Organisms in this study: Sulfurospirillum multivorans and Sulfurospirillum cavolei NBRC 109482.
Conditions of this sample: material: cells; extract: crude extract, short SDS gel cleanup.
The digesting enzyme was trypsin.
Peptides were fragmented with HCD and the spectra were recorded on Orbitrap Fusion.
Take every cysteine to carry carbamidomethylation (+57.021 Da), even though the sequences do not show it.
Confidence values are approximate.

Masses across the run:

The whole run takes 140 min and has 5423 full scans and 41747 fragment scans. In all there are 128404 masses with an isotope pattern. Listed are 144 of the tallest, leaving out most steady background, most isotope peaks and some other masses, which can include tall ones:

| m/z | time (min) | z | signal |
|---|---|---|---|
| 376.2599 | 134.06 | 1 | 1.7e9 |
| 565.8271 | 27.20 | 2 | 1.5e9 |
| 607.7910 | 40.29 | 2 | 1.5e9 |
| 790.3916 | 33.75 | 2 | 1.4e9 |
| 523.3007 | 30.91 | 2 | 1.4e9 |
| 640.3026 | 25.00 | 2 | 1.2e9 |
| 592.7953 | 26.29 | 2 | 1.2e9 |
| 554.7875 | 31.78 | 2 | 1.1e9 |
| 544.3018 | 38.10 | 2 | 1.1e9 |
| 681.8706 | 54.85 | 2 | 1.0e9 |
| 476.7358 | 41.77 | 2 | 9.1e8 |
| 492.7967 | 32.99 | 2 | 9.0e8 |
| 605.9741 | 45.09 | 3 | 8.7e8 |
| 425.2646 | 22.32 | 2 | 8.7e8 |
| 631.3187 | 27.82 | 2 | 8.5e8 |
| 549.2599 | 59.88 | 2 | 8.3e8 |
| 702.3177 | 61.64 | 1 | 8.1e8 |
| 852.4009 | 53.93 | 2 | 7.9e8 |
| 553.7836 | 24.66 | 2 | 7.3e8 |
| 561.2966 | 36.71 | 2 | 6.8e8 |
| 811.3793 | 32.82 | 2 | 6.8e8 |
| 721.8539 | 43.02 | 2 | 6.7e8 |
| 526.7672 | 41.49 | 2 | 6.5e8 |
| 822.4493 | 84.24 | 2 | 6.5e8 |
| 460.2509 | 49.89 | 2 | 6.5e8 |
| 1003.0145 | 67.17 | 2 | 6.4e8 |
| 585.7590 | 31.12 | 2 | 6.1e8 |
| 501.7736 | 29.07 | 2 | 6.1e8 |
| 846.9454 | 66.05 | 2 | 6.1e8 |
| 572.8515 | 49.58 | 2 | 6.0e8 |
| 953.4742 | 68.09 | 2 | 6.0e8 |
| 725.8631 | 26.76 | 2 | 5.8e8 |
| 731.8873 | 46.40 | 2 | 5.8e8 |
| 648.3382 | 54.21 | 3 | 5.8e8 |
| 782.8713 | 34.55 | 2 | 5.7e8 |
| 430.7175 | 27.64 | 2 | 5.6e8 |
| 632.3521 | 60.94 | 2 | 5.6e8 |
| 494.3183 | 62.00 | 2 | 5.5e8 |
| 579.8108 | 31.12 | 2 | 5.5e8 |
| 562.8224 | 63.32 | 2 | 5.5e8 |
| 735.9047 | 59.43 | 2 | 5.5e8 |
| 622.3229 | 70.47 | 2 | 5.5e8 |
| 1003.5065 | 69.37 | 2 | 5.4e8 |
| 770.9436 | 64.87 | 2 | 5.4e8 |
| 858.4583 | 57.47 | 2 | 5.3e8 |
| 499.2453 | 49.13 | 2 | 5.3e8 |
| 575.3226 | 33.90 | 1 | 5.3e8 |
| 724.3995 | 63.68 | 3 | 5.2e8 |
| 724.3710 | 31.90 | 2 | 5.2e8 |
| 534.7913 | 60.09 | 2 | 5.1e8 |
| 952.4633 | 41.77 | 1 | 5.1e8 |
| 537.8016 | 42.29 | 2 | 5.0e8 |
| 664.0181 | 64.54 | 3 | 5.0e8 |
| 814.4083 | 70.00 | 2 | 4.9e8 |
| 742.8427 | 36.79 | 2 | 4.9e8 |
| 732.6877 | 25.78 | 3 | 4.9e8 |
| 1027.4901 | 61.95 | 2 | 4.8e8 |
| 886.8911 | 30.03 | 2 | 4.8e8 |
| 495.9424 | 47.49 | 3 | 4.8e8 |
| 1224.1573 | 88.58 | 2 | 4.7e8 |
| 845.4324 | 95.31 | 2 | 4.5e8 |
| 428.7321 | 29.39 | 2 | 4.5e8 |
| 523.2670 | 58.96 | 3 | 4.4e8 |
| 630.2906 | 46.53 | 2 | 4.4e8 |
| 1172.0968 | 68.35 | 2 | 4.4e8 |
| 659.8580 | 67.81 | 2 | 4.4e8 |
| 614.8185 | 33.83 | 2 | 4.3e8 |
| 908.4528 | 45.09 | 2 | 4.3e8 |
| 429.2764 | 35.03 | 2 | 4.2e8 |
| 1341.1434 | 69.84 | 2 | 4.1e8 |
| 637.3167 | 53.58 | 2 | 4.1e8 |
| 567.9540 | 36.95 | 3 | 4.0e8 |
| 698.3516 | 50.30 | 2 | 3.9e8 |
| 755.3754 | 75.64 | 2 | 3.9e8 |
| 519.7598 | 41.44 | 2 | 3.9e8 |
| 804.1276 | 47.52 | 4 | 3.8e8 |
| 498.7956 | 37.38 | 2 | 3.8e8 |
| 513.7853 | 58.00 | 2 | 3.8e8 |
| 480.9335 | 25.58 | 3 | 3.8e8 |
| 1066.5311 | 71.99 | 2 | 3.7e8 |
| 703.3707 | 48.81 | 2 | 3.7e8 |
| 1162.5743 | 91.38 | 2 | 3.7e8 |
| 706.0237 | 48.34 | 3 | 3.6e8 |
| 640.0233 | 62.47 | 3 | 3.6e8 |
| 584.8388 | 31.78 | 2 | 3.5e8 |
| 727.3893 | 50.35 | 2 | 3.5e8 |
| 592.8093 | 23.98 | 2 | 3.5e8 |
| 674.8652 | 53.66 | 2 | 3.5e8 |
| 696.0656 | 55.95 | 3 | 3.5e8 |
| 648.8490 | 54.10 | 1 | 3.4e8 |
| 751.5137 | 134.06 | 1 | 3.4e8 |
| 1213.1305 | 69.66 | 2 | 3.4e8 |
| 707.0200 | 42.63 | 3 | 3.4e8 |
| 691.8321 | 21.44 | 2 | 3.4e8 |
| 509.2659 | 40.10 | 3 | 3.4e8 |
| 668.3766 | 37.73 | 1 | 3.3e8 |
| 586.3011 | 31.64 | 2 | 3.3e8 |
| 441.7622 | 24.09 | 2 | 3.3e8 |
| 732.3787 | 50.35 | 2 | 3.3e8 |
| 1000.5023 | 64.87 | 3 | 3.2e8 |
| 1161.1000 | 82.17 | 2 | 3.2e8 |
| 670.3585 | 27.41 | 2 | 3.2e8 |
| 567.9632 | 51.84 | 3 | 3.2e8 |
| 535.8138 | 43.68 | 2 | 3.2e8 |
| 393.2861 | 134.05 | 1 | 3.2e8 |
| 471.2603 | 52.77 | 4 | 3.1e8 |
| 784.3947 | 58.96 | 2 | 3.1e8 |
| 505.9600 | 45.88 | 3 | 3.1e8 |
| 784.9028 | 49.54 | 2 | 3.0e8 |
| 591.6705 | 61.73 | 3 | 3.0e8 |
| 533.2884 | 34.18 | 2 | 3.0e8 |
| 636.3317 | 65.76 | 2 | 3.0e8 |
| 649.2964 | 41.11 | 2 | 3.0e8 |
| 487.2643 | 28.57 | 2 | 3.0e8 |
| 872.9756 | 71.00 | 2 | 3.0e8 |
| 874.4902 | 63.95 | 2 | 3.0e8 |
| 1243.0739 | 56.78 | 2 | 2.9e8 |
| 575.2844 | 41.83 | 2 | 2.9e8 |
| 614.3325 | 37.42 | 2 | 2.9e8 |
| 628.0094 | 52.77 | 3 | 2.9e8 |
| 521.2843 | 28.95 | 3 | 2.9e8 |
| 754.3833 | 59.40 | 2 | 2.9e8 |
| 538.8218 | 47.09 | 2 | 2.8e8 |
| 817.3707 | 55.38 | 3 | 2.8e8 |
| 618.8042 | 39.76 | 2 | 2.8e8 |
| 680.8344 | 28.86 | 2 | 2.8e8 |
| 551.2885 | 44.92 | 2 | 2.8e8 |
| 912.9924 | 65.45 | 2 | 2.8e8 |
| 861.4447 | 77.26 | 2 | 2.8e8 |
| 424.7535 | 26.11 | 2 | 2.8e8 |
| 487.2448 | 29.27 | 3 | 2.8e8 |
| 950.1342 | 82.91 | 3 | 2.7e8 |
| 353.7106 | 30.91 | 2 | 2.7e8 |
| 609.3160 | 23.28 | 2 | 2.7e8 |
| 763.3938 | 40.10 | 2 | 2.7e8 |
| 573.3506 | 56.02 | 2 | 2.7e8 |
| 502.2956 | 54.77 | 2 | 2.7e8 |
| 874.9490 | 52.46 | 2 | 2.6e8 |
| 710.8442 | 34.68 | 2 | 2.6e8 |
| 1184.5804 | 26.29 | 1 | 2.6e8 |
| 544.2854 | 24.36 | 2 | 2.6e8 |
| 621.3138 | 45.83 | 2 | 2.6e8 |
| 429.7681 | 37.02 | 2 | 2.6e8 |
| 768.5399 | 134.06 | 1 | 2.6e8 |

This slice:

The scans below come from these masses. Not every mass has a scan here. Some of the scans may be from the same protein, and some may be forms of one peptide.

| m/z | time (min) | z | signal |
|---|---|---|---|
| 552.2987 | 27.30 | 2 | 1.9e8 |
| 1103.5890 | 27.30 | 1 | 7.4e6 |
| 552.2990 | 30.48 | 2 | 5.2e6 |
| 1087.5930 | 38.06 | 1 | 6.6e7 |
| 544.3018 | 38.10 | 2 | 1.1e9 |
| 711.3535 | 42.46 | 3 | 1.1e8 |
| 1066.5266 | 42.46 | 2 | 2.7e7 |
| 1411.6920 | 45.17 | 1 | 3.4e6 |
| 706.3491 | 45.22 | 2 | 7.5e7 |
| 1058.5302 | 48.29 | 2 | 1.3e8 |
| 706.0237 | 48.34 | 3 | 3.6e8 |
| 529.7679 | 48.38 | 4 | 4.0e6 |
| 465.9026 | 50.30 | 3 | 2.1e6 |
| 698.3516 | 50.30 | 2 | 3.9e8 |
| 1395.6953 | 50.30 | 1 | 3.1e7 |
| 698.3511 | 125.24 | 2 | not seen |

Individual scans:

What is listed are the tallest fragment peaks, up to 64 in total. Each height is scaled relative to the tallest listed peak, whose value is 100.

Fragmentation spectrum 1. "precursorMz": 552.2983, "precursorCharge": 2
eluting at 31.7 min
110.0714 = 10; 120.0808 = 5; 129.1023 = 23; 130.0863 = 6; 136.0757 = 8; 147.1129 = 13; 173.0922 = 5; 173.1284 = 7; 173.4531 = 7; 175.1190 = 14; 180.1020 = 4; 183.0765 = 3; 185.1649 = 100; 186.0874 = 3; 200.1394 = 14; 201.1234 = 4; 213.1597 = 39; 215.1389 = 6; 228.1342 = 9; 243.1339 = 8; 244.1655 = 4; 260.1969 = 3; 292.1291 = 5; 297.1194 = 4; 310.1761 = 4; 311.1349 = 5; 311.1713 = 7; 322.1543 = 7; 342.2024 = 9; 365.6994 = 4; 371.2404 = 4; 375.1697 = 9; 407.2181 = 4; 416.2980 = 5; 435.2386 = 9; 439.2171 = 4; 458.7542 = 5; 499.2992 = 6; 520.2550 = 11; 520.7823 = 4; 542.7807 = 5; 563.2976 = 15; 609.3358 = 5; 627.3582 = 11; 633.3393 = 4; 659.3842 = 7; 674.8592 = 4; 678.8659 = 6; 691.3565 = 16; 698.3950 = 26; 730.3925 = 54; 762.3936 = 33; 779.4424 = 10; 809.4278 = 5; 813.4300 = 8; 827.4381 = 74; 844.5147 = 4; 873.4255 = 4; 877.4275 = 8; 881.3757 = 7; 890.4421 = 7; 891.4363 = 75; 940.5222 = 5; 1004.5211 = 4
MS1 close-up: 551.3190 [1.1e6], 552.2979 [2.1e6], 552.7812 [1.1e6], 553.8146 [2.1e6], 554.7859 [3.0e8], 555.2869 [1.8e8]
Sequence: VIEAQQLM(ox)R 99%
Ion assignments:
110.0714 = 10 [none]; 120.0808 = 5 [none]; 129.1023 = 23 [none]; 130.0863 = 6 [none]; 136.0757 = 8 [none]; 147.1129 = 13 [none]; 173.0922 = 5 [none]; 173.1284 = 7 [none]; 173.4531 = 7 [none]; 175.1190 = 14 [y1]; 180.1020 = 4 [none]; 183.0765 = 3 [none]; 185.1649 = 100 [a2]; 186.0874 = 3 [none]; 200.1394 = 14 [none]; 201.1234 = 4 [none]; 213.1597 = 39 [b2]; 215.1389 = 6 [internal IE-CO]; 228.1342 = 9 [none]; 243.1339 = 8 [internal IE]; 244.1655 = 4 [none]; 260.1969 = 3 [none]; 292.1291 = 5 [none]; 297.1194 = 4 [none]; 310.1761 = 4 [none]; 311.1349 = 5 [none]; 311.1713 = 7 [none]; 322.1543 = 7 [y2]; 342.2024 = 9 [b3]; 365.6994 = 4 [none]; 371.2404 = 4 [y3-CH4SO]; 375.1697 = 9 [none]; 407.2181 = 4 [none]; 416.2980 = 5 [none]; 435.2386 = 9 [y3]; 439.2171 = 4 [none]; 458.7542 = 5 [none]; 499.2992 = 6 [y4-CH4SO]; 520.2550 = 11 [none]; 520.7823 = 4 [none]; 542.7807 = 5 [none]; 563.2976 = 15 [y4]; 609.3358 = 5 [none]; 627.3582 = 11 [y5-CH4SO]; 633.3393 = 4 [none]; 659.3842 = 7 [none]; 674.8592 = 4 [none]; 678.8659 = 6 [none]; 691.3565 = 16 [y5]; 698.3950 = 26 [y6-CH4SO]; 730.3925 = 54 [none]; 762.3936 = 33 [y6]; 779.4424 = 10 [none]; 809.4278 = 5 [none]; 813.4300 = 8 [none]; 827.4381 = 74 [y7-CH4SO]; 844.5147 = 4 [none]; 873.4255 = 4 [y7-H2O]; 877.4275 = 8 [none]; 881.3757 = 7 [none]; 890.4421 = 7 [none]; 891.4363 = 75 [y7]; 940.5222 = 5 [y8-CH4SO]; 1004.5211 = 4 [y8]

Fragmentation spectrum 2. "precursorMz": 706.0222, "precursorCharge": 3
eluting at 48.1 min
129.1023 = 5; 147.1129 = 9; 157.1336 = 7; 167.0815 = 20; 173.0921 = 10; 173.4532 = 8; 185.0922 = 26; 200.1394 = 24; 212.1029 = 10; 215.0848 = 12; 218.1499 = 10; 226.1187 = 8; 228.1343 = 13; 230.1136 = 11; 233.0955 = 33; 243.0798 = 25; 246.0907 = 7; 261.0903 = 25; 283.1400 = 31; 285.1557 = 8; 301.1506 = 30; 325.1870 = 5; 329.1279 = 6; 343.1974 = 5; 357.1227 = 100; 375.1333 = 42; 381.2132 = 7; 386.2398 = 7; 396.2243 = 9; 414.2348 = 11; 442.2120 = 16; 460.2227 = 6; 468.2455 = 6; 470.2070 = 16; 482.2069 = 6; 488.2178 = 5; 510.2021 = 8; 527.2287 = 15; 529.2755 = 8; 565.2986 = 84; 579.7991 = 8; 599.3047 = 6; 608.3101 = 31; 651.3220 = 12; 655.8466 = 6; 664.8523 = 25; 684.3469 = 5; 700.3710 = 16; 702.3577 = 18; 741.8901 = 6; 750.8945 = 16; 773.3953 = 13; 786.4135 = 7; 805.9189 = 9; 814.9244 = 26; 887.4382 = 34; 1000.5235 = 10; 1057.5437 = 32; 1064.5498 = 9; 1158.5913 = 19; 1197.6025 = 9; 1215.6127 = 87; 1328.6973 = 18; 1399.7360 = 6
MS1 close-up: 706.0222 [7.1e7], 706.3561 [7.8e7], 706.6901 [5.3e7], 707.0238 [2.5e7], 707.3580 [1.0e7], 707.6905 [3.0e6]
Sequence: EMNLGATAIGTGINAHPSYAK 99%
Ion assignments:
129.1023 = 5 [y1-H2O]; 147.1129 = 9 [y1]; 157.1336 = 7 [none]; 167.0815 = 20 [internal PS-H2O]; 173.0921 = 10 [internal AT]; 173.4532 = 8 [none]; 185.0922 = 26 [internal PS]; 200.1394 = 24 [y2-H2O]; 212.1029 = 10 [internal GAT-H2O]; 215.0848 = 12 [none]; 218.1499 = 10 [y2]; 226.1187 = 8 [none]; 228.1343 = 13 [internal NL]; 230.1136 = 11 [internal GAT]; 233.0955 = 33 [a2]; 243.0798 = 25 [b2-H2O]; 246.0907 = 7 [internal MN]; 261.0903 = 25 [b2]; 283.1400 = 31 [none]; 285.1557 = 8 [internal NLG]; 301.1506 = 30 [internal GATA]; 325.1870 = 5 [none]; 329.1279 = 6 [none]; 343.1974 = 5 [internal LGAT]; 357.1227 = 100 [b3-H2O]; 375.1333 = 42 [b3]; 381.2132 = 7 [y3]; 386.2398 = 7 [none]; 396.2243 = 9 [none]; 414.2348 = 11 [none]; 442.2120 = 16 [none]; 460.2227 = 6 [a4]; 468.2455 = 6 [y4]; 470.2070 = 16 [b4-H2O]; 482.2069 = 6 [none]; 488.2178 = 5 [b4]; 510.2021 = 8 [none]; 527.2287 = 15 [b5-H2O]; 529.2755 = 8 [y10++]; 565.2986 = 84 [y5]; 579.7991 = 8 [y11++]; 599.3047 = 6 [y12-H2O++]; 608.3101 = 31 [y12++]; 651.3220 = 12 [none]; 655.8466 = 6 [y13-H2O++]; 664.8523 = 25 [y13++]; 684.3469 = 5 [y6-H2O]; 700.3710 = 16 [y14++]; 702.3577 = 18 [y6]; 741.8901 = 6 [y15-H2O++]; 750.8945 = 16 [y15++]; 773.3953 = 13 [y7]; 786.4135 = 7 [y16++]; 805.9189 = 9 [y17-H2O++]; 814.9244 = 26 [y17++]; 887.4382 = 34 [y8]; 1000.5235 = 10 [y9]; 1057.5437 = 32 [y10]; 1064.5498 = 9 [none]; 1158.5913 = 19 [y11]; 1197.6025 = 9 [y12-H2O]; 1215.6127 = 87 [y12]; 1328.6973 = 18 [y13]; 1399.7360 = 6 [y14]

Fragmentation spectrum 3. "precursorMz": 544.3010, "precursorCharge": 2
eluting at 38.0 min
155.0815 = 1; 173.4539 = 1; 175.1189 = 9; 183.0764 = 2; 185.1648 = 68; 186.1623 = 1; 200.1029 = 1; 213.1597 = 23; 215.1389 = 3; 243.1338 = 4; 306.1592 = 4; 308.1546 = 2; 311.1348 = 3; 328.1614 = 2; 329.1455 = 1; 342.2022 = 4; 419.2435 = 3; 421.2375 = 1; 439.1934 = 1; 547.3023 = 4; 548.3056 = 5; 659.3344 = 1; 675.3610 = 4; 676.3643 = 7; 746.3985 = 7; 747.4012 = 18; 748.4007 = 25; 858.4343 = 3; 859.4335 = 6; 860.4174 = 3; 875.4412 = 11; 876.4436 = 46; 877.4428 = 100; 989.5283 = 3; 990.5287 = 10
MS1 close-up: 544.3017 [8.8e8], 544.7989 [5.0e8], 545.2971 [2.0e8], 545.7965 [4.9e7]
Compared with scan 1, the neutral mass is about 15.99 Da lighter. Recurring here: that scan's b2, b3 and y1. Shifted by that mass: that scan's y2 to 306.1592, y3 to 419.2435, y4 to 547.3023, y5 to 675.3610, y6 to 746.3985.
Sequence: VIEAQQLMR 99%
Ion assignments:
155.0815 = 1 [none]; 173.4539 = 1 [none]; 175.1189 = 9 [y1]; 183.0764 = 2 [none]; 185.1648 = 68 [a2]; 186.1623 = 1 [none]; 200.1029 = 1 [none]; 213.1597 = 23 [b2]; 215.1389 = 3 [none]; 243.1338 = 4 [none]; 306.1592 = 4 [y2]; 308.1546 = 2 [none]; 311.1348 = 3 [internal EAQ-H2O]; 328.1614 = 2 [internal AQQ]; 329.1455 = 1 [internal EAQ]; 342.2022 = 4 [b3]; 419.2435 = 3 [y3]; 421.2375 = 1 [none]; 439.1934 = 1 [none]; 547.3023 = 4 [y4]; 548.3056 = 5 [none]; 659.3344 = 1 [none]; 675.3610 = 4 [y5]; 676.3643 = 7 [none]; 746.3985 = 7 [y6]; 747.4012 = 18 [none]; 748.4007 = 25 [none]; 858.4343 = 3 [none]; 859.4335 = 6 [none]; 860.4174 = 3 [none]; 875.4412 = 11 [y7]; 876.4436 = 46 [none]; 877.4428 = 100 [none]; 989.5283 = 3 [none]; 990.5287 = 10 [none]

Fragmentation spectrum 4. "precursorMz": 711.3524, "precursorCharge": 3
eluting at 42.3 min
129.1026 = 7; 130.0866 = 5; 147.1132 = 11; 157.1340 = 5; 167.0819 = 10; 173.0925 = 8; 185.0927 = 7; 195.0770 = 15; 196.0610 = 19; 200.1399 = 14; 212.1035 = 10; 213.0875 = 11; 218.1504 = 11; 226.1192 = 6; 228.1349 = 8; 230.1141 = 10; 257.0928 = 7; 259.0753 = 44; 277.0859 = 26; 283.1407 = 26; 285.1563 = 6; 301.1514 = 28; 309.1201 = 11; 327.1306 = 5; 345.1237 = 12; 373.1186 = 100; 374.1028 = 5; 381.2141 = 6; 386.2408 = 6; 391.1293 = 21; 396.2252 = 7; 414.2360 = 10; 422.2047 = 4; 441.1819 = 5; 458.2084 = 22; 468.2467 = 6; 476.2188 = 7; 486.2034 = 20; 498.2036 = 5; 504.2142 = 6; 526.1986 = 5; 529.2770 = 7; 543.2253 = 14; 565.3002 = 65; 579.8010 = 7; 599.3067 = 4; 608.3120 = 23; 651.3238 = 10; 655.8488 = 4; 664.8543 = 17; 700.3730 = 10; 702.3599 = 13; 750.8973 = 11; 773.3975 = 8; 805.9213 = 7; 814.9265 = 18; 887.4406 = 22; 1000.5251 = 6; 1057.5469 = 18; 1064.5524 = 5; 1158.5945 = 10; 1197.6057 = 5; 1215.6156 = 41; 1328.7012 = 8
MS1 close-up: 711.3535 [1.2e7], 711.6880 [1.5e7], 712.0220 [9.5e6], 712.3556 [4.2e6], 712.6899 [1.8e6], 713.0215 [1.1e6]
Against scan 2, the neutral mass is about 15.99 Da heavier. Shared peaks include that scan's y11++, y12, y12++, y13, y13++, y14++, y15++ and y17++. Shifted by that mass: that scan's b2 to 277.0859, b3 to 391.1293, b4 to 504.2142.
Sequence: EM(ox)NLGATAIGTGINAHPSYAK 99%
Ion assignments:
129.1026 = 7 [y1-H2O]; 130.0866 = 5 [y1-NH3]; 147.1132 = 11 [y1]; 157.1340 = 5 [none]; 167.0819 = 10 [internal PS-H2O]; 173.0925 = 8 [internal AT]; 185.0927 = 7 [internal PS]; 195.0770 = 15 [none]; 196.0610 = 19 [none]; 200.1399 = 14 [y2-H2O]; 212.1035 = 10 [internal GAT-H2O]; 213.0875 = 11 [b2-CH4SO]; 218.1504 = 11 [y2]; 226.1192 = 6 [none]; 228.1349 = 8 [internal NL]; 230.1141 = 10 [internal GAT]; 257.0928 = 7 [none]; 259.0753 = 44 [b2-H2O]; 277.0859 = 26 [b2]; 283.1407 = 26 [none]; 285.1563 = 6 [internal NLG]; 301.1514 = 28 [internal GATA]; 309.1201 = 11 [none]; 327.1306 = 5 [b3-CH4SO]; 345.1237 = 12 [none]; 373.1186 = 100 [b3-H2O]; 374.1028 = 5 [b3-NH3]; 381.2141 = 6 [y3]; 386.2408 = 6 [none]; 391.1293 = 21 [b3]; 396.2252 = 7 [none]; 414.2360 = 10 [none]; 422.2047 = 4 [none]; 441.1819 = 5 [none]; 458.2084 = 22 [none]; 468.2467 = 6 [y4]; 476.2188 = 7 [a4]; 486.2034 = 20 [b4-H2O]; 498.2036 = 5 [none]; 504.2142 = 6 [b4]; 526.1986 = 5 [none]; 529.2770 = 7 [y10++]; 543.2253 = 14 [b5-H2O]; 565.3002 = 65 [y5]; 579.8010 = 7 [y11++]; 599.3067 = 4 [y12-H2O++]; 608.3120 = 23 [y12++]; 651.3238 = 10 [none]; 655.8488 = 4 [y13-H2O++]; 664.8543 = 17 [y13++]; 700.3730 = 10 [y14++]; 702.3599 = 13 [y6]; 750.8973 = 11 [y15++]; 773.3975 = 8 [y7]; 805.9213 = 7 [y17-H2O++]; 814.9265 = 18 [y17++]; 887.4406 = 22 [y8]; 1000.5251 = 6 [y9]; 1057.5469 = 18 [y10]; 1064.5524 = 5 [none]; 1158.5945 = 10 [y11]; 1197.6057 = 5 [y12-H2O]; 1215.6156 = 41 [y12]; 1328.7012 = 8 [y13]

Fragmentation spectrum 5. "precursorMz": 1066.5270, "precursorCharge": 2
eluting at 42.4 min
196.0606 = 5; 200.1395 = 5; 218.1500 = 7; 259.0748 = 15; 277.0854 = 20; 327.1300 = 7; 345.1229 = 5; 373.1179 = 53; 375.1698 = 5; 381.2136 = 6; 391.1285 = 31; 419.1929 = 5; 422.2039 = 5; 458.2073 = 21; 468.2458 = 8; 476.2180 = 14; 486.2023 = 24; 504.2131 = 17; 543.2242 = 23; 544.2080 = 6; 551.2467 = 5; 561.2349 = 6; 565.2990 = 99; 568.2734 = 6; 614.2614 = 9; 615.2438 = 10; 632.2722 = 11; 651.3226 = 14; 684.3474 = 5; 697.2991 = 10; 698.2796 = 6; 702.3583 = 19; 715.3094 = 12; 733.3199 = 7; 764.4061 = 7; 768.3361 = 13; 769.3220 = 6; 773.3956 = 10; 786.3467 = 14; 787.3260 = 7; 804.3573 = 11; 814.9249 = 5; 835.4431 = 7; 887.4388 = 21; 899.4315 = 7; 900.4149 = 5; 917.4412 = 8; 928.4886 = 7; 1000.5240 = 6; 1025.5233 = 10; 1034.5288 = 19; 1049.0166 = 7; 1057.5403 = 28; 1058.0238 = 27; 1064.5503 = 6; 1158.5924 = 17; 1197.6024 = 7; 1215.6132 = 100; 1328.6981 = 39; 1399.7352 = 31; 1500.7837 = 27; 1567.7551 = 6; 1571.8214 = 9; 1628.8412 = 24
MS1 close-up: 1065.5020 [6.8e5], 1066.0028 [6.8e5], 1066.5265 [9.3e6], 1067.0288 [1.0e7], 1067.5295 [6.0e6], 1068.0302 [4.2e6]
Same neutral mass as scan 4, at another charge and at about the same time. Shared peaks include that scan's y7, y8, y9, y10, y11, y12, y13 and y17++.
Sequence: EM(ox)NLGATAIGTGINAHPSYAK 99%
Ion assignments:
196.0606 = 5 [none]; 200.1395 = 5 [y2-H2O]; 218.1500 = 7 [y2]; 259.0748 = 15 [b2-H2O]; 277.0854 = 20 [b2]; 327.1300 = 7 [b3-CH4SO]; 345.1229 = 5 [none]; 373.1179 = 53 [b3-H2O]; 375.1698 = 5 [internal M(ox)NL]; 381.2136 = 6 [y3]; 391.1285 = 31 [b3]; 419.1929 = 5 [internal PSYA]; 422.2039 = 5 [none]; 458.2073 = 21 [none]; 468.2458 = 8 [y4]; 476.2180 = 14 [a4]; 486.2023 = 24 [b4-H2O]; 504.2131 = 17 [b4]; 543.2242 = 23 [b5-H2O]; 544.2080 = 6 [b5-NH3]; 551.2467 = 5 [none]; 561.2349 = 6 [b5]; 565.2990 = 99 [y5]; 568.2734 = 6 [b6-CH4SO]; 614.2614 = 9 [b6-H2O]; 615.2438 = 10 [b6-NH3]; 632.2722 = 11 [b6]; 651.3226 = 14 [none]; 684.3474 = 5 [y6-H2O]; 697.2991 = 10 [none]; 698.2796 = 6 [none]; 702.3583 = 19 [y6]; 715.3094 = 12 [b7-H2O]; 733.3199 = 7 [b7]; 764.4061 = 7 [none]; 768.3361 = 13 [none]; 769.3220 = 6 [none]; 773.3956 = 10 [y7]; 786.3467 = 14 [b8-H2O]; 787.3260 = 7 [b8-NH3]; 804.3573 = 11 [b8]; 814.9249 = 5 [y17++]; 835.4431 = 7 [none]; 887.4388 = 21 [y8]; 899.4315 = 7 [b9-H2O]; 900.4149 = 5 [b9-NH3]; 917.4412 = 8 [b9]; 928.4886 = 7 [y19++]; 1000.5240 = 6 [y9]; 1025.5233 = 10 [none]; 1034.5288 = 19 [parent-CH4SO++]; 1049.0166 = 7 [none]; 1057.5403 = 28 [y10]; 1058.0238 = 27 [parent-NH3++]; 1064.5503 = 6 [none]; 1158.5924 = 17 [y11]; 1197.6024 = 7 [y12-H2O]; 1215.6132 = 100 [y12]; 1328.6981 = 39 [y13]; 1399.7352 = 31 [y14]; 1500.7837 = 27 [y15]; 1567.7551 = 6 [b16]; 1571.8214 = 9 [y16]; 1628.8412 = 24 [y17]

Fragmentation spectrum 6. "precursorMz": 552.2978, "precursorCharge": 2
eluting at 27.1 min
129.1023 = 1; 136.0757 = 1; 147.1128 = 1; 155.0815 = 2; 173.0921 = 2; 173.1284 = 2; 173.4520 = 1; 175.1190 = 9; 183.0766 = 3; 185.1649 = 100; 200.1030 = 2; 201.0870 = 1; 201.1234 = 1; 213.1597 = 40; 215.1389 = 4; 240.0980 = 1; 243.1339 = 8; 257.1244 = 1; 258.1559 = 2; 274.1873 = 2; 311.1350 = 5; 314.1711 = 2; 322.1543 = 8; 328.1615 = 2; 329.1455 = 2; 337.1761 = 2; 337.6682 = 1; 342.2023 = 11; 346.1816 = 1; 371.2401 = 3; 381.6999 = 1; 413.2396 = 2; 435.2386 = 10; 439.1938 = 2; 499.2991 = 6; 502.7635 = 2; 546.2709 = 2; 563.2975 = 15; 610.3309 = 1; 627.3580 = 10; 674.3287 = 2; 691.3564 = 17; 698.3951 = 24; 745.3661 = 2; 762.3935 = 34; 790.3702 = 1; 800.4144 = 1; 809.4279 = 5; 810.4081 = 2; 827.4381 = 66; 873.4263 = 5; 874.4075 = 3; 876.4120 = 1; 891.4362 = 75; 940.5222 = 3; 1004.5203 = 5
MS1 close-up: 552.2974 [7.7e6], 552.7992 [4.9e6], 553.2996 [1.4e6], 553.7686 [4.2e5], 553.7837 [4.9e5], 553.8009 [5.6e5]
Same precursor as scan 1, but 5 min earlier. The peaks in common include that scan's y1, y2, y3, y4, y5, y6, y7 and y8.
Sequence: VIEAQQLM(ox)R 99%
Ion assignments:
129.1023 = 1 [none]; 136.0757 = 1 [none]; 147.1128 = 1 [none]; 155.0815 = 2 [none]; 173.0921 = 2 [internal EA-CO]; 173.1284 = 2 [none]; 173.4520 = 1 [none]; 175.1190 = 9 [y1]; 183.0766 = 3 [internal EA-H2O]; 185.1649 = 100 [a2]; 200.1030 = 2 [internal AQ]; 201.0870 = 1 [internal EA]; 201.1234 = 1 [none]; 213.1597 = 40 [b2]; 215.1389 = 4 [internal IE-CO]; 240.0980 = 1 [none]; 243.1339 = 8 [internal IE]; 257.1244 = 1 [internal QQ]; 258.1559 = 2 [y2-CH4SO]; 274.1873 = 2 [none]; 311.1350 = 5 [internal EAQ-H2O]; 314.1711 = 2 [internal IEA]; 322.1543 = 8 [y2]; 328.1615 = 2 [internal AQQ]; 329.1455 = 2 [internal EAQ]; 337.1761 = 2 [none]; 337.6682 = 1 [y5-NH3++]; 342.2023 = 11 [b3]; 346.1816 = 1 [y5++]; 371.2401 = 3 [y3-CH4SO]; 381.6999 = 1 [y6++]; 413.2396 = 2 [b4]; 435.2386 = 10 [y3]; 439.1938 = 2 [none]; 499.2991 = 6 [y4-CH4SO]; 502.7635 = 2 [y8++]; 546.2709 = 2 [y4-NH3]; 563.2975 = 15 [y4]; 610.3309 = 1 [none]; 627.3580 = 10 [y5-CH4SO]; 674.3287 = 2 [y5-NH3]; 691.3564 = 17 [y5]; 698.3951 = 24 [y6-CH4SO]; 745.3661 = 2 [y6-NH3]; 762.3935 = 34 [y6]; 790.3702 = 1 [none]; 800.4144 = 1 [none]; 809.4279 = 5 [none]; 810.4081 = 2 [none]; 827.4381 = 66 [y7-CH4SO]; 873.4263 = 5 [y7-H2O]; 874.4075 = 3 [y7-NH3]; 876.4120 = 1 [none]; 891.4362 = 75 [y7]; 940.5222 = 3 [y8-CH4SO]; 1004.5203 = 5 [y8]

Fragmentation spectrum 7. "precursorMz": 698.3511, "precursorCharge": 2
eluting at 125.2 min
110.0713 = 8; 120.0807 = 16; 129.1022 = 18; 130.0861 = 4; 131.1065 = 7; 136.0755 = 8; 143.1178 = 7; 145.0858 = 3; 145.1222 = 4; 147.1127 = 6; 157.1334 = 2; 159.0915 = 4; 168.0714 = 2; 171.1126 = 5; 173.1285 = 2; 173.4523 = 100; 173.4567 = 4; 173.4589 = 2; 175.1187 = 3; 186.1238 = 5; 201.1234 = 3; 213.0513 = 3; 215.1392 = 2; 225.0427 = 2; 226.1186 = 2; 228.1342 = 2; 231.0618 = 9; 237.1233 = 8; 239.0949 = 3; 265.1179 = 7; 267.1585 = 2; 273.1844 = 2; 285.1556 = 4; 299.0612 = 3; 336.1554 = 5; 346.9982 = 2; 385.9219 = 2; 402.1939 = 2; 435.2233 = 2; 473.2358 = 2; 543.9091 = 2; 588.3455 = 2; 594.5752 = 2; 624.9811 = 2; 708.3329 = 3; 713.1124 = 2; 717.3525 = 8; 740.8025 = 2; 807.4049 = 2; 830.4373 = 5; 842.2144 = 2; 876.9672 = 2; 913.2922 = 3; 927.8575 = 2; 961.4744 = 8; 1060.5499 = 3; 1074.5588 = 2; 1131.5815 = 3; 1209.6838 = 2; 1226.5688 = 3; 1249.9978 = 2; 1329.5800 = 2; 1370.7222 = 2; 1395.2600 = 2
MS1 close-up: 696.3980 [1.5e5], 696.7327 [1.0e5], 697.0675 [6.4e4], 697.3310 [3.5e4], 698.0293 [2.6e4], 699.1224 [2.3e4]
Sequence: TYAVMIGEDIQR 99%
Ion assignments:
110.0713 = 8 [none]; 120.0807 = 16 [none]; 129.1022 = 18 [none]; 130.0861 = 4 [none]; 131.1065 = 7 [none]; 136.0755 = 8 [immonium Y]; 143.1178 = 7 [none]; 145.0858 = 3 [none]; 145.1222 = 4 [none]; 147.1127 = 6 [none]; 157.1334 = 2 [none]; 159.0915 = 4 [none]; 168.0714 = 2 [none]; 171.1126 = 5 [none]; 173.1285 = 2 [none]; 173.4523 = 100 [none]; 173.4567 = 4 [none]; 173.4589 = 2 [none]; 175.1187 = 3 [y1]; 186.1238 = 5 [none]; 201.1234 = 3 [none]; 213.0513 = 3 [none]; 215.1392 = 2 [none]; 225.0427 = 2 [none]; 226.1186 = 2 [none]; 228.1342 = 2 [none]; 231.0618 = 9 [none]; 237.1233 = 8 [a2]; 239.0949 = 3 [none]; 265.1179 = 7 [b2]; 267.1585 = 2 [none]; 273.1844 = 2 [none]; 285.1556 = 4 [none]; 299.0612 = 3 [none]; 336.1554 = 5 [b3]; 346.9982 = 2 [none]; 385.9219 = 2 [none]; 402.1939 = 2 [none]; 435.2233 = 2 [b4]; 473.2358 = 2 [none]; 543.9091 = 2 [none]; 588.3455 = 2 [none]; 594.5752 = 2 [none]; 624.9811 = 2 [none]; 708.3329 = 3 [none]; 713.1124 = 2 [none]; 717.3525 = 8 [y6]; 740.8025 = 2 [none]; 807.4049 = 2 [none]; 830.4373 = 5 [y7]; 842.2144 = 2 [none]; 876.9672 = 2 [none]; 913.2922 = 3 [none]; 927.8575 = 2 [none]; 961.4744 = 8 [y8]; 1060.5499 = 3 [y9]; 1074.5588 = 2 [none]; 1131.5815 = 3 [y10]; 1209.6838 = 2 [none]; 1226.5688 = 3 [none]; 1249.9978 = 2 [none]; 1329.5800 = 2 [none]; 1370.7222 = 2 [none]; 1395.2600 = 2 [none]

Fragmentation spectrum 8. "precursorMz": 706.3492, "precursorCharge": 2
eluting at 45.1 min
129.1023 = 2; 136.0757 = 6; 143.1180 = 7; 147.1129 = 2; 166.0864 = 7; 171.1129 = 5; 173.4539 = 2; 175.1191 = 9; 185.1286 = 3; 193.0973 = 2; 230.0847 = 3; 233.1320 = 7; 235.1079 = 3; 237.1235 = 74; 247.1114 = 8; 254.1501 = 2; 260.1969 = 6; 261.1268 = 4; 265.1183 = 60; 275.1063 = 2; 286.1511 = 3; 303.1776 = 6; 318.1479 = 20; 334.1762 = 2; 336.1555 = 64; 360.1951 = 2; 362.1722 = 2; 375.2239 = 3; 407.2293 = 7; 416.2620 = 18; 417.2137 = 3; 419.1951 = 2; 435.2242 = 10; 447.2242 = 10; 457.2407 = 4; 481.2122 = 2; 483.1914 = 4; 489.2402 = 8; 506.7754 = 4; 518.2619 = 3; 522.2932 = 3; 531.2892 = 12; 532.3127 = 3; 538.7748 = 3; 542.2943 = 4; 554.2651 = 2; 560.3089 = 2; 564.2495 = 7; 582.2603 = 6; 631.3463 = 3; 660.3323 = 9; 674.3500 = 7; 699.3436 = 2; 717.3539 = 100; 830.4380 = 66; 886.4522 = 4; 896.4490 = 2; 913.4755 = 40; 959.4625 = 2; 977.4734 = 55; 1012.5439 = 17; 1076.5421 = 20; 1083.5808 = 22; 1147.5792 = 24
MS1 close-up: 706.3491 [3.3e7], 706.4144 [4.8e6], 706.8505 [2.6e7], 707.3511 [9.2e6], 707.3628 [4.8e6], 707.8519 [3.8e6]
Compared with scan 7, this peptide measures about 16.00 Da heavier. The peaks in common include that scan's b2, b3, b4, y1, y6 and y7. Shifted by that mass: scan 7's y8 to 977.4734, y9 to 1076.5421, y10 to 1147.5792.
Sequence: TYAVM(ox)IGEDIQR 99%
Ion assignments:
129.1023 = 2 [none]; 136.0757 = 6 [immonium Y]; 143.1180 = 7 [internal AV-CO]; 147.1129 = 2 [none]; 166.0864 = 7 [none]; 171.1129 = 5 [internal AV]; 173.4539 = 2 [none]; 175.1191 = 9 [y1]; 185.1286 = 3 [none]; 193.0973 = 2 [none]; 230.0847 = 3 [none]; 233.1320 = 7 [internal M(ox)I-CO]; 235.1079 = 3 [internal YA]; 237.1235 = 74 [a2]; 247.1114 = 8 [b2-H2O]; 254.1501 = 2 [none]; 260.1969 = 6 [none]; 261.1268 = 4 [internal M(ox)I]; 265.1183 = 60 [b2]; 275.1063 = 2 [none]; 286.1511 = 3 [y2-NH3]; 303.1776 = 6 [y2]; 318.1479 = 20 [b3-H2O]; 334.1762 = 2 [internal YAV]; 336.1555 = 64 [b3]; 360.1951 = 2 [internal VM(ox)I]; 362.1722 = 2 [none]; 375.2239 = 3 [none]; 407.2293 = 7 [a4]; 416.2620 = 18 [y3]; 417.2137 = 3 [b4-H2O]; 419.1951 = 2 [none]; 435.2242 = 10 [b4]; 447.2242 = 10 [none]; 457.2407 = 4 [y8-CH4SO++]; 481.2122 = 2 [internal YAVM(ox)]; 483.1914 = 4 [none]; 489.2402 = 8 [y8++]; 506.7754 = 4 [y9-CH4SO++]; 518.2619 = 3 [b5-CH4SO]; 522.2932 = 3 [none]; 531.2892 = 12 [y4]; 532.3127 = 3 [none]; 538.7748 = 3 [y9++]; 542.2943 = 4 [none]; 554.2651 = 2 [a5]; 560.3089 = 2 [none]; 564.2495 = 7 [b5-H2O]; 582.2603 = 6 [b5]; 631.3463 = 3 [b6-CH4SO]; 660.3323 = 9 [y5]; 674.3500 = 7 [parent-CH4SO++]; 699.3436 = 2 [y6-H2O]; 717.3539 = 100 [y6]; 830.4380 = 66 [y7]; 886.4522 = 4 [none]; 896.4490 = 2 [none]; 913.4755 = 40 [y8-CH4SO]; 959.4625 = 2 [y8-H2O]; 977.4734 = 55 [y8]; 1012.5439 = 17 [y9-CH4SO]; 1076.5421 = 20 [y9]; 1083.5808 = 22 [y10-CH4SO]; 1147.5792 = 24 [y10]

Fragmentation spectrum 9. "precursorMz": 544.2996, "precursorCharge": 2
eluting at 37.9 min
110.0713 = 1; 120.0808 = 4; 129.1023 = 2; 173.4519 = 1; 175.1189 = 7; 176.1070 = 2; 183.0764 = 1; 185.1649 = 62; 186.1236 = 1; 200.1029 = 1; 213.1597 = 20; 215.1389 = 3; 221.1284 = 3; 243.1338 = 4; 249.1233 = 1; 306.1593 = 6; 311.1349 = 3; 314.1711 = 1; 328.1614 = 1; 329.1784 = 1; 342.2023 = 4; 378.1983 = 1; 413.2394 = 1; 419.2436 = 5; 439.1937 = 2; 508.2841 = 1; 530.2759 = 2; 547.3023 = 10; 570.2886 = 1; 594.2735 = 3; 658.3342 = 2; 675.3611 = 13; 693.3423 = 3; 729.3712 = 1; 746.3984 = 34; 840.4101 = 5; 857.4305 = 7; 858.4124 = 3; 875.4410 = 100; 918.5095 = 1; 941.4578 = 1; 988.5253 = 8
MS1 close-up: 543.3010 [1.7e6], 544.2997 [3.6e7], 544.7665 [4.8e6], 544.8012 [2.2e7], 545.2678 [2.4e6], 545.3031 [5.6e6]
The same precursor as scan 3 and at about the same time. Shared peaks include that scan's b3, y1, y2, y3, y4, y5, y6 and y7.
Sequence: VIEAQQLMR 99%
Ion assignments:
110.0713 = 1 [none]; 120.0808 = 4 [none]; 129.1023 = 2 [none]; 173.4519 = 1 [none]; 175.1189 = 7 [y1]; 176.1070 = 2 [none]; 183.0764 = 1 [none]; 185.1649 = 62 [a2]; 186.1236 = 1 [none]; 200.1029 = 1 [internal AQ]; 213.1597 = 20 [b2]; 215.1389 = 3 [internal IE-CO]; 221.1284 = 3 [none]; 243.1338 = 4 [internal IE]; 249.1233 = 1 [none]; 306.1593 = 6 [y2]; 311.1349 = 3 [none]; 314.1711 = 1 [internal IEA]; 328.1614 = 1 [internal AQQ]; 329.1784 = 1 [none]; 342.2023 = 4 [b3]; 378.1983 = 1 [none]; 413.2394 = 1 [b4]; 419.2436 = 5 [y3]; 439.1937 = 2 [none]; 508.2841 = 1 [none]; 530.2759 = 2 [y4-NH3]; 547.3023 = 10 [y4]; 570.2886 = 1 [none]; 594.2735 = 3 [none]; 658.3342 = 2 [y5-NH3]; 675.3611 = 13 [y5]; 693.3423 = 3 [none]; 729.3712 = 1 [y6-NH3]; 746.3984 = 34 [y6]; 840.4101 = 5 [none]; 857.4305 = 7 [y7-H2O]; 858.4124 = 3 [y7-NH3]; 875.4410 = 100 [y7]; 918.5095 = 1 [none]; 941.4578 = 1 [none]; 988.5253 = 8 [y8]
Likely also present: FTFVTDSGSK/2 at m/z 544.77, with b2 249.1233, y4 378.1983, y6 594.2735, y7 693.3423, y8 840.4101, y9 941.4578

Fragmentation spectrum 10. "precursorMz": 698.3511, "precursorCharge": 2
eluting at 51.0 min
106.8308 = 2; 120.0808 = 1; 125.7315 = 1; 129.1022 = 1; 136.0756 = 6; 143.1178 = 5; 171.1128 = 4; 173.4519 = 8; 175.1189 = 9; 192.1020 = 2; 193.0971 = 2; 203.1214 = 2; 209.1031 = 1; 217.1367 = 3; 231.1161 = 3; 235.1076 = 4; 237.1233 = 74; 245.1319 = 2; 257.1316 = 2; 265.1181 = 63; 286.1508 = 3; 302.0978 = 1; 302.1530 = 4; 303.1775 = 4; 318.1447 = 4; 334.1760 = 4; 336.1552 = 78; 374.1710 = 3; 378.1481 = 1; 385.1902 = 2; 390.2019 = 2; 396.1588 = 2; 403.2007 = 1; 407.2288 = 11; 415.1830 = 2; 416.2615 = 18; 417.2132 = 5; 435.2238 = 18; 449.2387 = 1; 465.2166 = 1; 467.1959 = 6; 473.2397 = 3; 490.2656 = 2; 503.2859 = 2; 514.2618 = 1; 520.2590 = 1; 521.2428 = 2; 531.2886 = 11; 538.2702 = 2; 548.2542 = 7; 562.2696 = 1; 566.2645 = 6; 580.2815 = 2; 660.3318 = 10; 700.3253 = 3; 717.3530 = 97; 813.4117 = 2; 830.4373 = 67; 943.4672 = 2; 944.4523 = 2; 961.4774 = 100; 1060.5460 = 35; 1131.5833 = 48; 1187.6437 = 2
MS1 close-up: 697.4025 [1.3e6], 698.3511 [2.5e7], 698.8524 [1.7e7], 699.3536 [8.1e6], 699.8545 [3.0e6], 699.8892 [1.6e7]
Same precursor as scan 7, but 74 min earlier. Shared peaks include that scan's b3, b4, y1, y6, y7, y8, y9 and y10.
Sequence: TYAVMIGEDIQR 99%
Ion assignments:
106.8308 = 2 [none]; 120.0808 = 1 [none]; 125.7315 = 1 [none]; 129.1022 = 1 [none]; 136.0756 = 6 [immonium Y]; 143.1178 = 5 [internal AV-CO]; 171.1128 = 4 [internal AV]; 173.4519 = 8 [none]; 175.1189 = 9 [y1]; 192.1020 = 2 [none]; 193.0971 = 2 [none]; 203.1214 = 2 [internal VM-CO]; 209.1031 = 1 [none]; 217.1367 = 3 [internal MI-CO]; 231.1161 = 3 [internal VM]; 235.1076 = 4 [internal YA]; 237.1233 = 74 [a2]; 245.1319 = 2 [internal MI]; 257.1316 = 2 [none]; 265.1181 = 63 [b2]; 286.1508 = 3 [y2-NH3]; 302.0978 = 1 [internal GED]; 302.1530 = 4 [internal AVM]; 303.1775 = 4 [y2]; 318.1447 = 4 [b3-H2O]; 334.1760 = 4 [internal YAV]; 336.1552 = 78 [b3]; 374.1710 = 3 [none]; 378.1481 = 1 [none]; 385.1902 = 2 [none]; 390.2019 = 2 [none]; 396.1588 = 2 [none]; 403.2007 = 1 [none]; 407.2288 = 11 [a4]; 415.1830 = 2 [internal IGED]; 416.2615 = 18 [y3]; 417.2132 = 5 [b4-H2O]; 435.2238 = 18 [b4]; 449.2387 = 1 [none]; 465.2166 = 1 [internal YAVM]; 467.1959 = 6 [none]; 473.2397 = 3 [none]; 490.2656 = 2 [none]; 503.2859 = 2 [none]; 514.2618 = 1 [y4-NH3]; 520.2590 = 1 [none]; 521.2428 = 2 [none]; 531.2886 = 11 [y4]; 538.2702 = 2 [a5]; 548.2542 = 7 [b5-H2O]; 562.2696 = 1 [none]; 566.2645 = 6 [b5]; 580.2815 = 2 [none]; 660.3318 = 10 [y5]; 700.3253 = 3 [y6-NH3]; 717.3530 = 97 [y6]; 813.4117 = 2 [y7-NH3]; 830.4373 = 67 [y7]; 943.4672 = 2 [y8-H2O]; 944.4523 = 2 [y8-NH3]; 961.4774 = 100 [y8]; 1060.5460 = 35 [y9]; 1131.5833 = 48 [y10]; 1187.6437 = 2 [none]

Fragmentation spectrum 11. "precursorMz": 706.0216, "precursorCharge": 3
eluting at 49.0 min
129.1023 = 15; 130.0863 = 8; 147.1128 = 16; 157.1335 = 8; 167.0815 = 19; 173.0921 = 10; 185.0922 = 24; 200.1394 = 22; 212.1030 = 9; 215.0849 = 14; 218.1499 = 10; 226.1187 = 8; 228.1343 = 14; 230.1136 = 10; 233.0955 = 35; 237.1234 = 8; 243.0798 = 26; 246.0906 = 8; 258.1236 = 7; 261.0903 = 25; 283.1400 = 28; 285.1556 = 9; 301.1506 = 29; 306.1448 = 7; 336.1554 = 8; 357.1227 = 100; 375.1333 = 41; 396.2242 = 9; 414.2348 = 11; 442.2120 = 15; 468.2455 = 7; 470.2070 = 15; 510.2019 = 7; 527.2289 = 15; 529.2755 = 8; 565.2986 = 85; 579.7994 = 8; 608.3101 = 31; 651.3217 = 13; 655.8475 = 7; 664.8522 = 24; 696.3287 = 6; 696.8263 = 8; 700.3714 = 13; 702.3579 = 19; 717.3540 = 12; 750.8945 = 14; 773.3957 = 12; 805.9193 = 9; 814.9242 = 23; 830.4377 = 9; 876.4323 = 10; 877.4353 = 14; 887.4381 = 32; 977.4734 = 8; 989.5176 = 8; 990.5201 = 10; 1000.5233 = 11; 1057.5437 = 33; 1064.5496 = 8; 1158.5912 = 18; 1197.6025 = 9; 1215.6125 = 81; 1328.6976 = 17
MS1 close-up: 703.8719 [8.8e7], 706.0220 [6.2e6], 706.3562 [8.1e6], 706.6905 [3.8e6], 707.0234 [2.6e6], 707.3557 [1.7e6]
The same precursor as scan 2. Recurring here: that scan's y11++, y12, y12++, y13, y13++, y14++, y15++ and y17++.
Sequence: EMNLGATAIGTGINAHPSYAK 99%
Ion assignments:
129.1023 = 15 [y1-H2O]; 130.0863 = 8 [y1-NH3]; 147.1128 = 16 [y1]; 157.1335 = 8 [none]; 167.0815 = 19 [internal PS-H2O]; 173.0921 = 10 [internal AT]; 185.0922 = 24 [internal PS]; 200.1394 = 22 [y2-H2O]; 212.1030 = 9 [internal GAT-H2O]; 215.0849 = 14 [none]; 218.1499 = 10 [y2]; 226.1187 = 8 [none]; 228.1343 = 14 [internal NL]; 230.1136 = 10 [internal GAT]; 233.0955 = 35 [a2]; 237.1234 = 8 [none]; 243.0798 = 26 [b2-H2O]; 246.0906 = 8 [internal MN]; 258.1236 = 7 [none]; 261.0903 = 25 [b2]; 283.1400 = 28 [none]; 285.1556 = 9 [internal NLG]; 301.1506 = 29 [internal GATA]; 306.1448 = 7 [none]; 336.1554 = 8 [none]; 357.1227 = 100 [b3-H2O]; 375.1333 = 41 [b3]; 396.2242 = 9 [none]; 414.2348 = 11 [none]; 442.2120 = 15 [none]; 468.2455 = 7 [y4]; 470.2070 = 15 [b4-H2O]; 510.2019 = 7 [none]; 527.2289 = 15 [b5-H2O]; 529.2755 = 8 [y10++]; 565.2986 = 85 [y5]; 579.7994 = 8 [y11++]; 608.3101 = 31 [y12++]; 651.3217 = 13 [none]; 655.8475 = 7 [y13-H2O++]; 664.8522 = 24 [y13++]; 696.3287 = 6 [none]; 696.8263 = 8 [none]; 700.3714 = 13 [y14++]; 702.3579 = 19 [y6]; 717.3540 = 12 [none]; 750.8945 = 14 [y15++]; 773.3957 = 12 [y7]; 805.9193 = 9 [y17-H2O++]; 814.9242 = 23 [y17++]; 830.4377 = 9 [none]; 876.4323 = 10 [none]; 877.4353 = 14 [none]; 887.4381 = 32 [y8]; 977.4734 = 8 [none]; 989.5176 = 8 [none]; 990.5201 = 10 [none]; 1000.5233 = 11 [y9]; 1057.5437 = 33 [y10]; 1064.5496 = 8 [none]; 1158.5912 = 18 [y11]; 1197.6025 = 9 [y12-H2O]; 1215.6125 = 81 [y12]; 1328.6976 = 17 [y13]

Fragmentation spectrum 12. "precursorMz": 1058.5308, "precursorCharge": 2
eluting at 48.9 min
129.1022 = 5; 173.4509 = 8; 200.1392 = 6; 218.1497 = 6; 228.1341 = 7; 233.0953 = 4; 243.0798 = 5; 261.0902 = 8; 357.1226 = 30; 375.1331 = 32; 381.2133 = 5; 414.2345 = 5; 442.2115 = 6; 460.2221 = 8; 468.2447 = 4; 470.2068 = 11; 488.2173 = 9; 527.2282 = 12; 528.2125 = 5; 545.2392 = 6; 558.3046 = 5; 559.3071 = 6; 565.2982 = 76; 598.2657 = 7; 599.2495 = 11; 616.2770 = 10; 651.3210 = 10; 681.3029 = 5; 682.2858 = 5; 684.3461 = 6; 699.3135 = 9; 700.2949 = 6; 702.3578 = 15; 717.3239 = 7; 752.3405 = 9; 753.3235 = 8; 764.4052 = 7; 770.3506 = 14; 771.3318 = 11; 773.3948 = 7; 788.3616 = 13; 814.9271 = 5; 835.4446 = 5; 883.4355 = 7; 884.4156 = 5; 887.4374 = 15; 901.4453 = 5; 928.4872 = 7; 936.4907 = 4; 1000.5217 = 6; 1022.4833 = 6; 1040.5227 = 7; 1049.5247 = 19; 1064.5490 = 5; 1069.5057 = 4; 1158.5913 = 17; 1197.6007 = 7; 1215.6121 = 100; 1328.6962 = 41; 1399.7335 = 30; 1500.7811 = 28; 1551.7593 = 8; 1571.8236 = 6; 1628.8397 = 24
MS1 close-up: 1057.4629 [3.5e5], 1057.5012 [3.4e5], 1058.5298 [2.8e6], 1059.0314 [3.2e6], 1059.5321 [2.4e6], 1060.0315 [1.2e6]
The same neutral mass as scan 2, in a different charge state. Recurring here: scan 2's y7, y8, y9, y11, y12, y13, y14 and y17++.
Sequence: EMNLGATAIGTGINAHPSYAK 99%
Ion assignments:
129.1022 = 5 [y1-H2O]; 173.4509 = 8 [none]; 200.1392 = 6 [y2-H2O]; 218.1497 = 6 [y2]; 228.1341 = 7 [internal NL]; 233.0953 = 4 [a2]; 243.0798 = 5 [b2-H2O]; 261.0902 = 8 [b2]; 357.1226 = 30 [b3-H2O]; 375.1331 = 32 [b3]; 381.2133 = 5 [y3]; 414.2345 = 5 [none]; 442.2115 = 6 [none]; 460.2221 = 8 [a4]; 468.2447 = 4 [y4]; 470.2068 = 11 [b4-H2O]; 488.2173 = 9 [b4]; 527.2282 = 12 [b5-H2O]; 528.2125 = 5 [b5-NH3]; 545.2392 = 6 [b5]; 558.3046 = 5 [none]; 559.3071 = 6 [none]; 565.2982 = 76 [y5]; 598.2657 = 7 [b6-H2O]; 599.2495 = 11 [b6-NH3]; 616.2770 = 10 [b6]; 651.3210 = 10 [none]; 681.3029 = 5 [none]; 682.2858 = 5 [none]; 684.3461 = 6 [y6-H2O]; 699.3135 = 9 [b7-H2O]; 700.2949 = 6 [b7-NH3]; 702.3578 = 15 [y6]; 717.3239 = 7 [b7]; 752.3405 = 9 [none]; 753.3235 = 8 [none]; 764.4052 = 7 [none]; 770.3506 = 14 [b8-H2O]; 771.3318 = 11 [b8-NH3]; 773.3948 = 7 [y7]; 788.3616 = 13 [b8]; 814.9271 = 5 [y17++]; 835.4446 = 5 [none]; 883.4355 = 7 [b9-H2O]; 884.4156 = 5 [b9-NH3]; 887.4374 = 15 [y8]; 901.4453 = 5 [b9]; 928.4872 = 7 [y19++]; 936.4907 = 4 [none]; 1000.5217 = 6 [y9]; 1022.4833 = 6 [none]; 1040.5227 = 7 [y10-NH3]; 1049.5247 = 19 [parent-H2O++]; 1064.5490 = 5 [none]; 1069.5057 = 4 [none]; 1158.5913 = 17 [y11]; 1197.6007 = 7 [y12-H2O]; 1215.6121 = 100 [y12]; 1328.6962 = 41 [y13]; 1399.7335 = 30 [y14]; 1500.7811 = 28 [y15]; 1551.7593 = 8 [b16]; 1571.8236 = 6 [y16]; 1628.8397 = 24 [y17]

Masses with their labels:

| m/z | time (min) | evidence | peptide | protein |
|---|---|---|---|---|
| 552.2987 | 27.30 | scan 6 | VIEAQQLM(ox)R | aspA2 |
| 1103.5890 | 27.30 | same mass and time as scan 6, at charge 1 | VIEAQQLM(ox)R | aspA2 |
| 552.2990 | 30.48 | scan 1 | VIEAQQLM(ox)R | aspA2 |
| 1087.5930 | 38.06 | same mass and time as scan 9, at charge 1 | VIEAQQLMR | aspA2 |
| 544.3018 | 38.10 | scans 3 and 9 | VIEAQQLMR | aspA2 |
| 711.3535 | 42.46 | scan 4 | EM(ox)NLGATAIGTGINAHPSYAK | aspA2 |
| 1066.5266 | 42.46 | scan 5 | EM(ox)NLGATAIGTGINAHPSYAK | aspA2 |
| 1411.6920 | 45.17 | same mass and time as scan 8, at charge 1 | TYAVM(ox)IGEDIQR | aspA2 |
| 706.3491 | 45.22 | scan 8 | TYAVM(ox)IGEDIQR | aspA2 |
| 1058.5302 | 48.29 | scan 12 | EMNLGATAIGTGINAHPSYAK | aspA2 |
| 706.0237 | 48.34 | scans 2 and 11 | EMNLGATAIGTGINAHPSYAK | aspA2 |
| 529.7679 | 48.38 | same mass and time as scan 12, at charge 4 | EMNLGATAIGTGINAHPSYAK | aspA2 |
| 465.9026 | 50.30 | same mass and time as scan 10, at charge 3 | TYAVMIGEDIQR | aspA2 |
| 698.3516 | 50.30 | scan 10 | TYAVMIGEDIQR | aspA2 |
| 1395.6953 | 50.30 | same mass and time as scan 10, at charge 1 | TYAVMIGEDIQR | aspA2 |
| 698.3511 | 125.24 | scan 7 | TYAVMIGEDIQR | aspA2 |

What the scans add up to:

- Scans 1, 2, 3, 4, 5, 6, 7, 8, 9, 10, 11 and 12: 3 peptides of Aspartate ammonia-lyase (aspA2, A0AA86E0R0). These scans cover residues 203-244 of its 468 residues.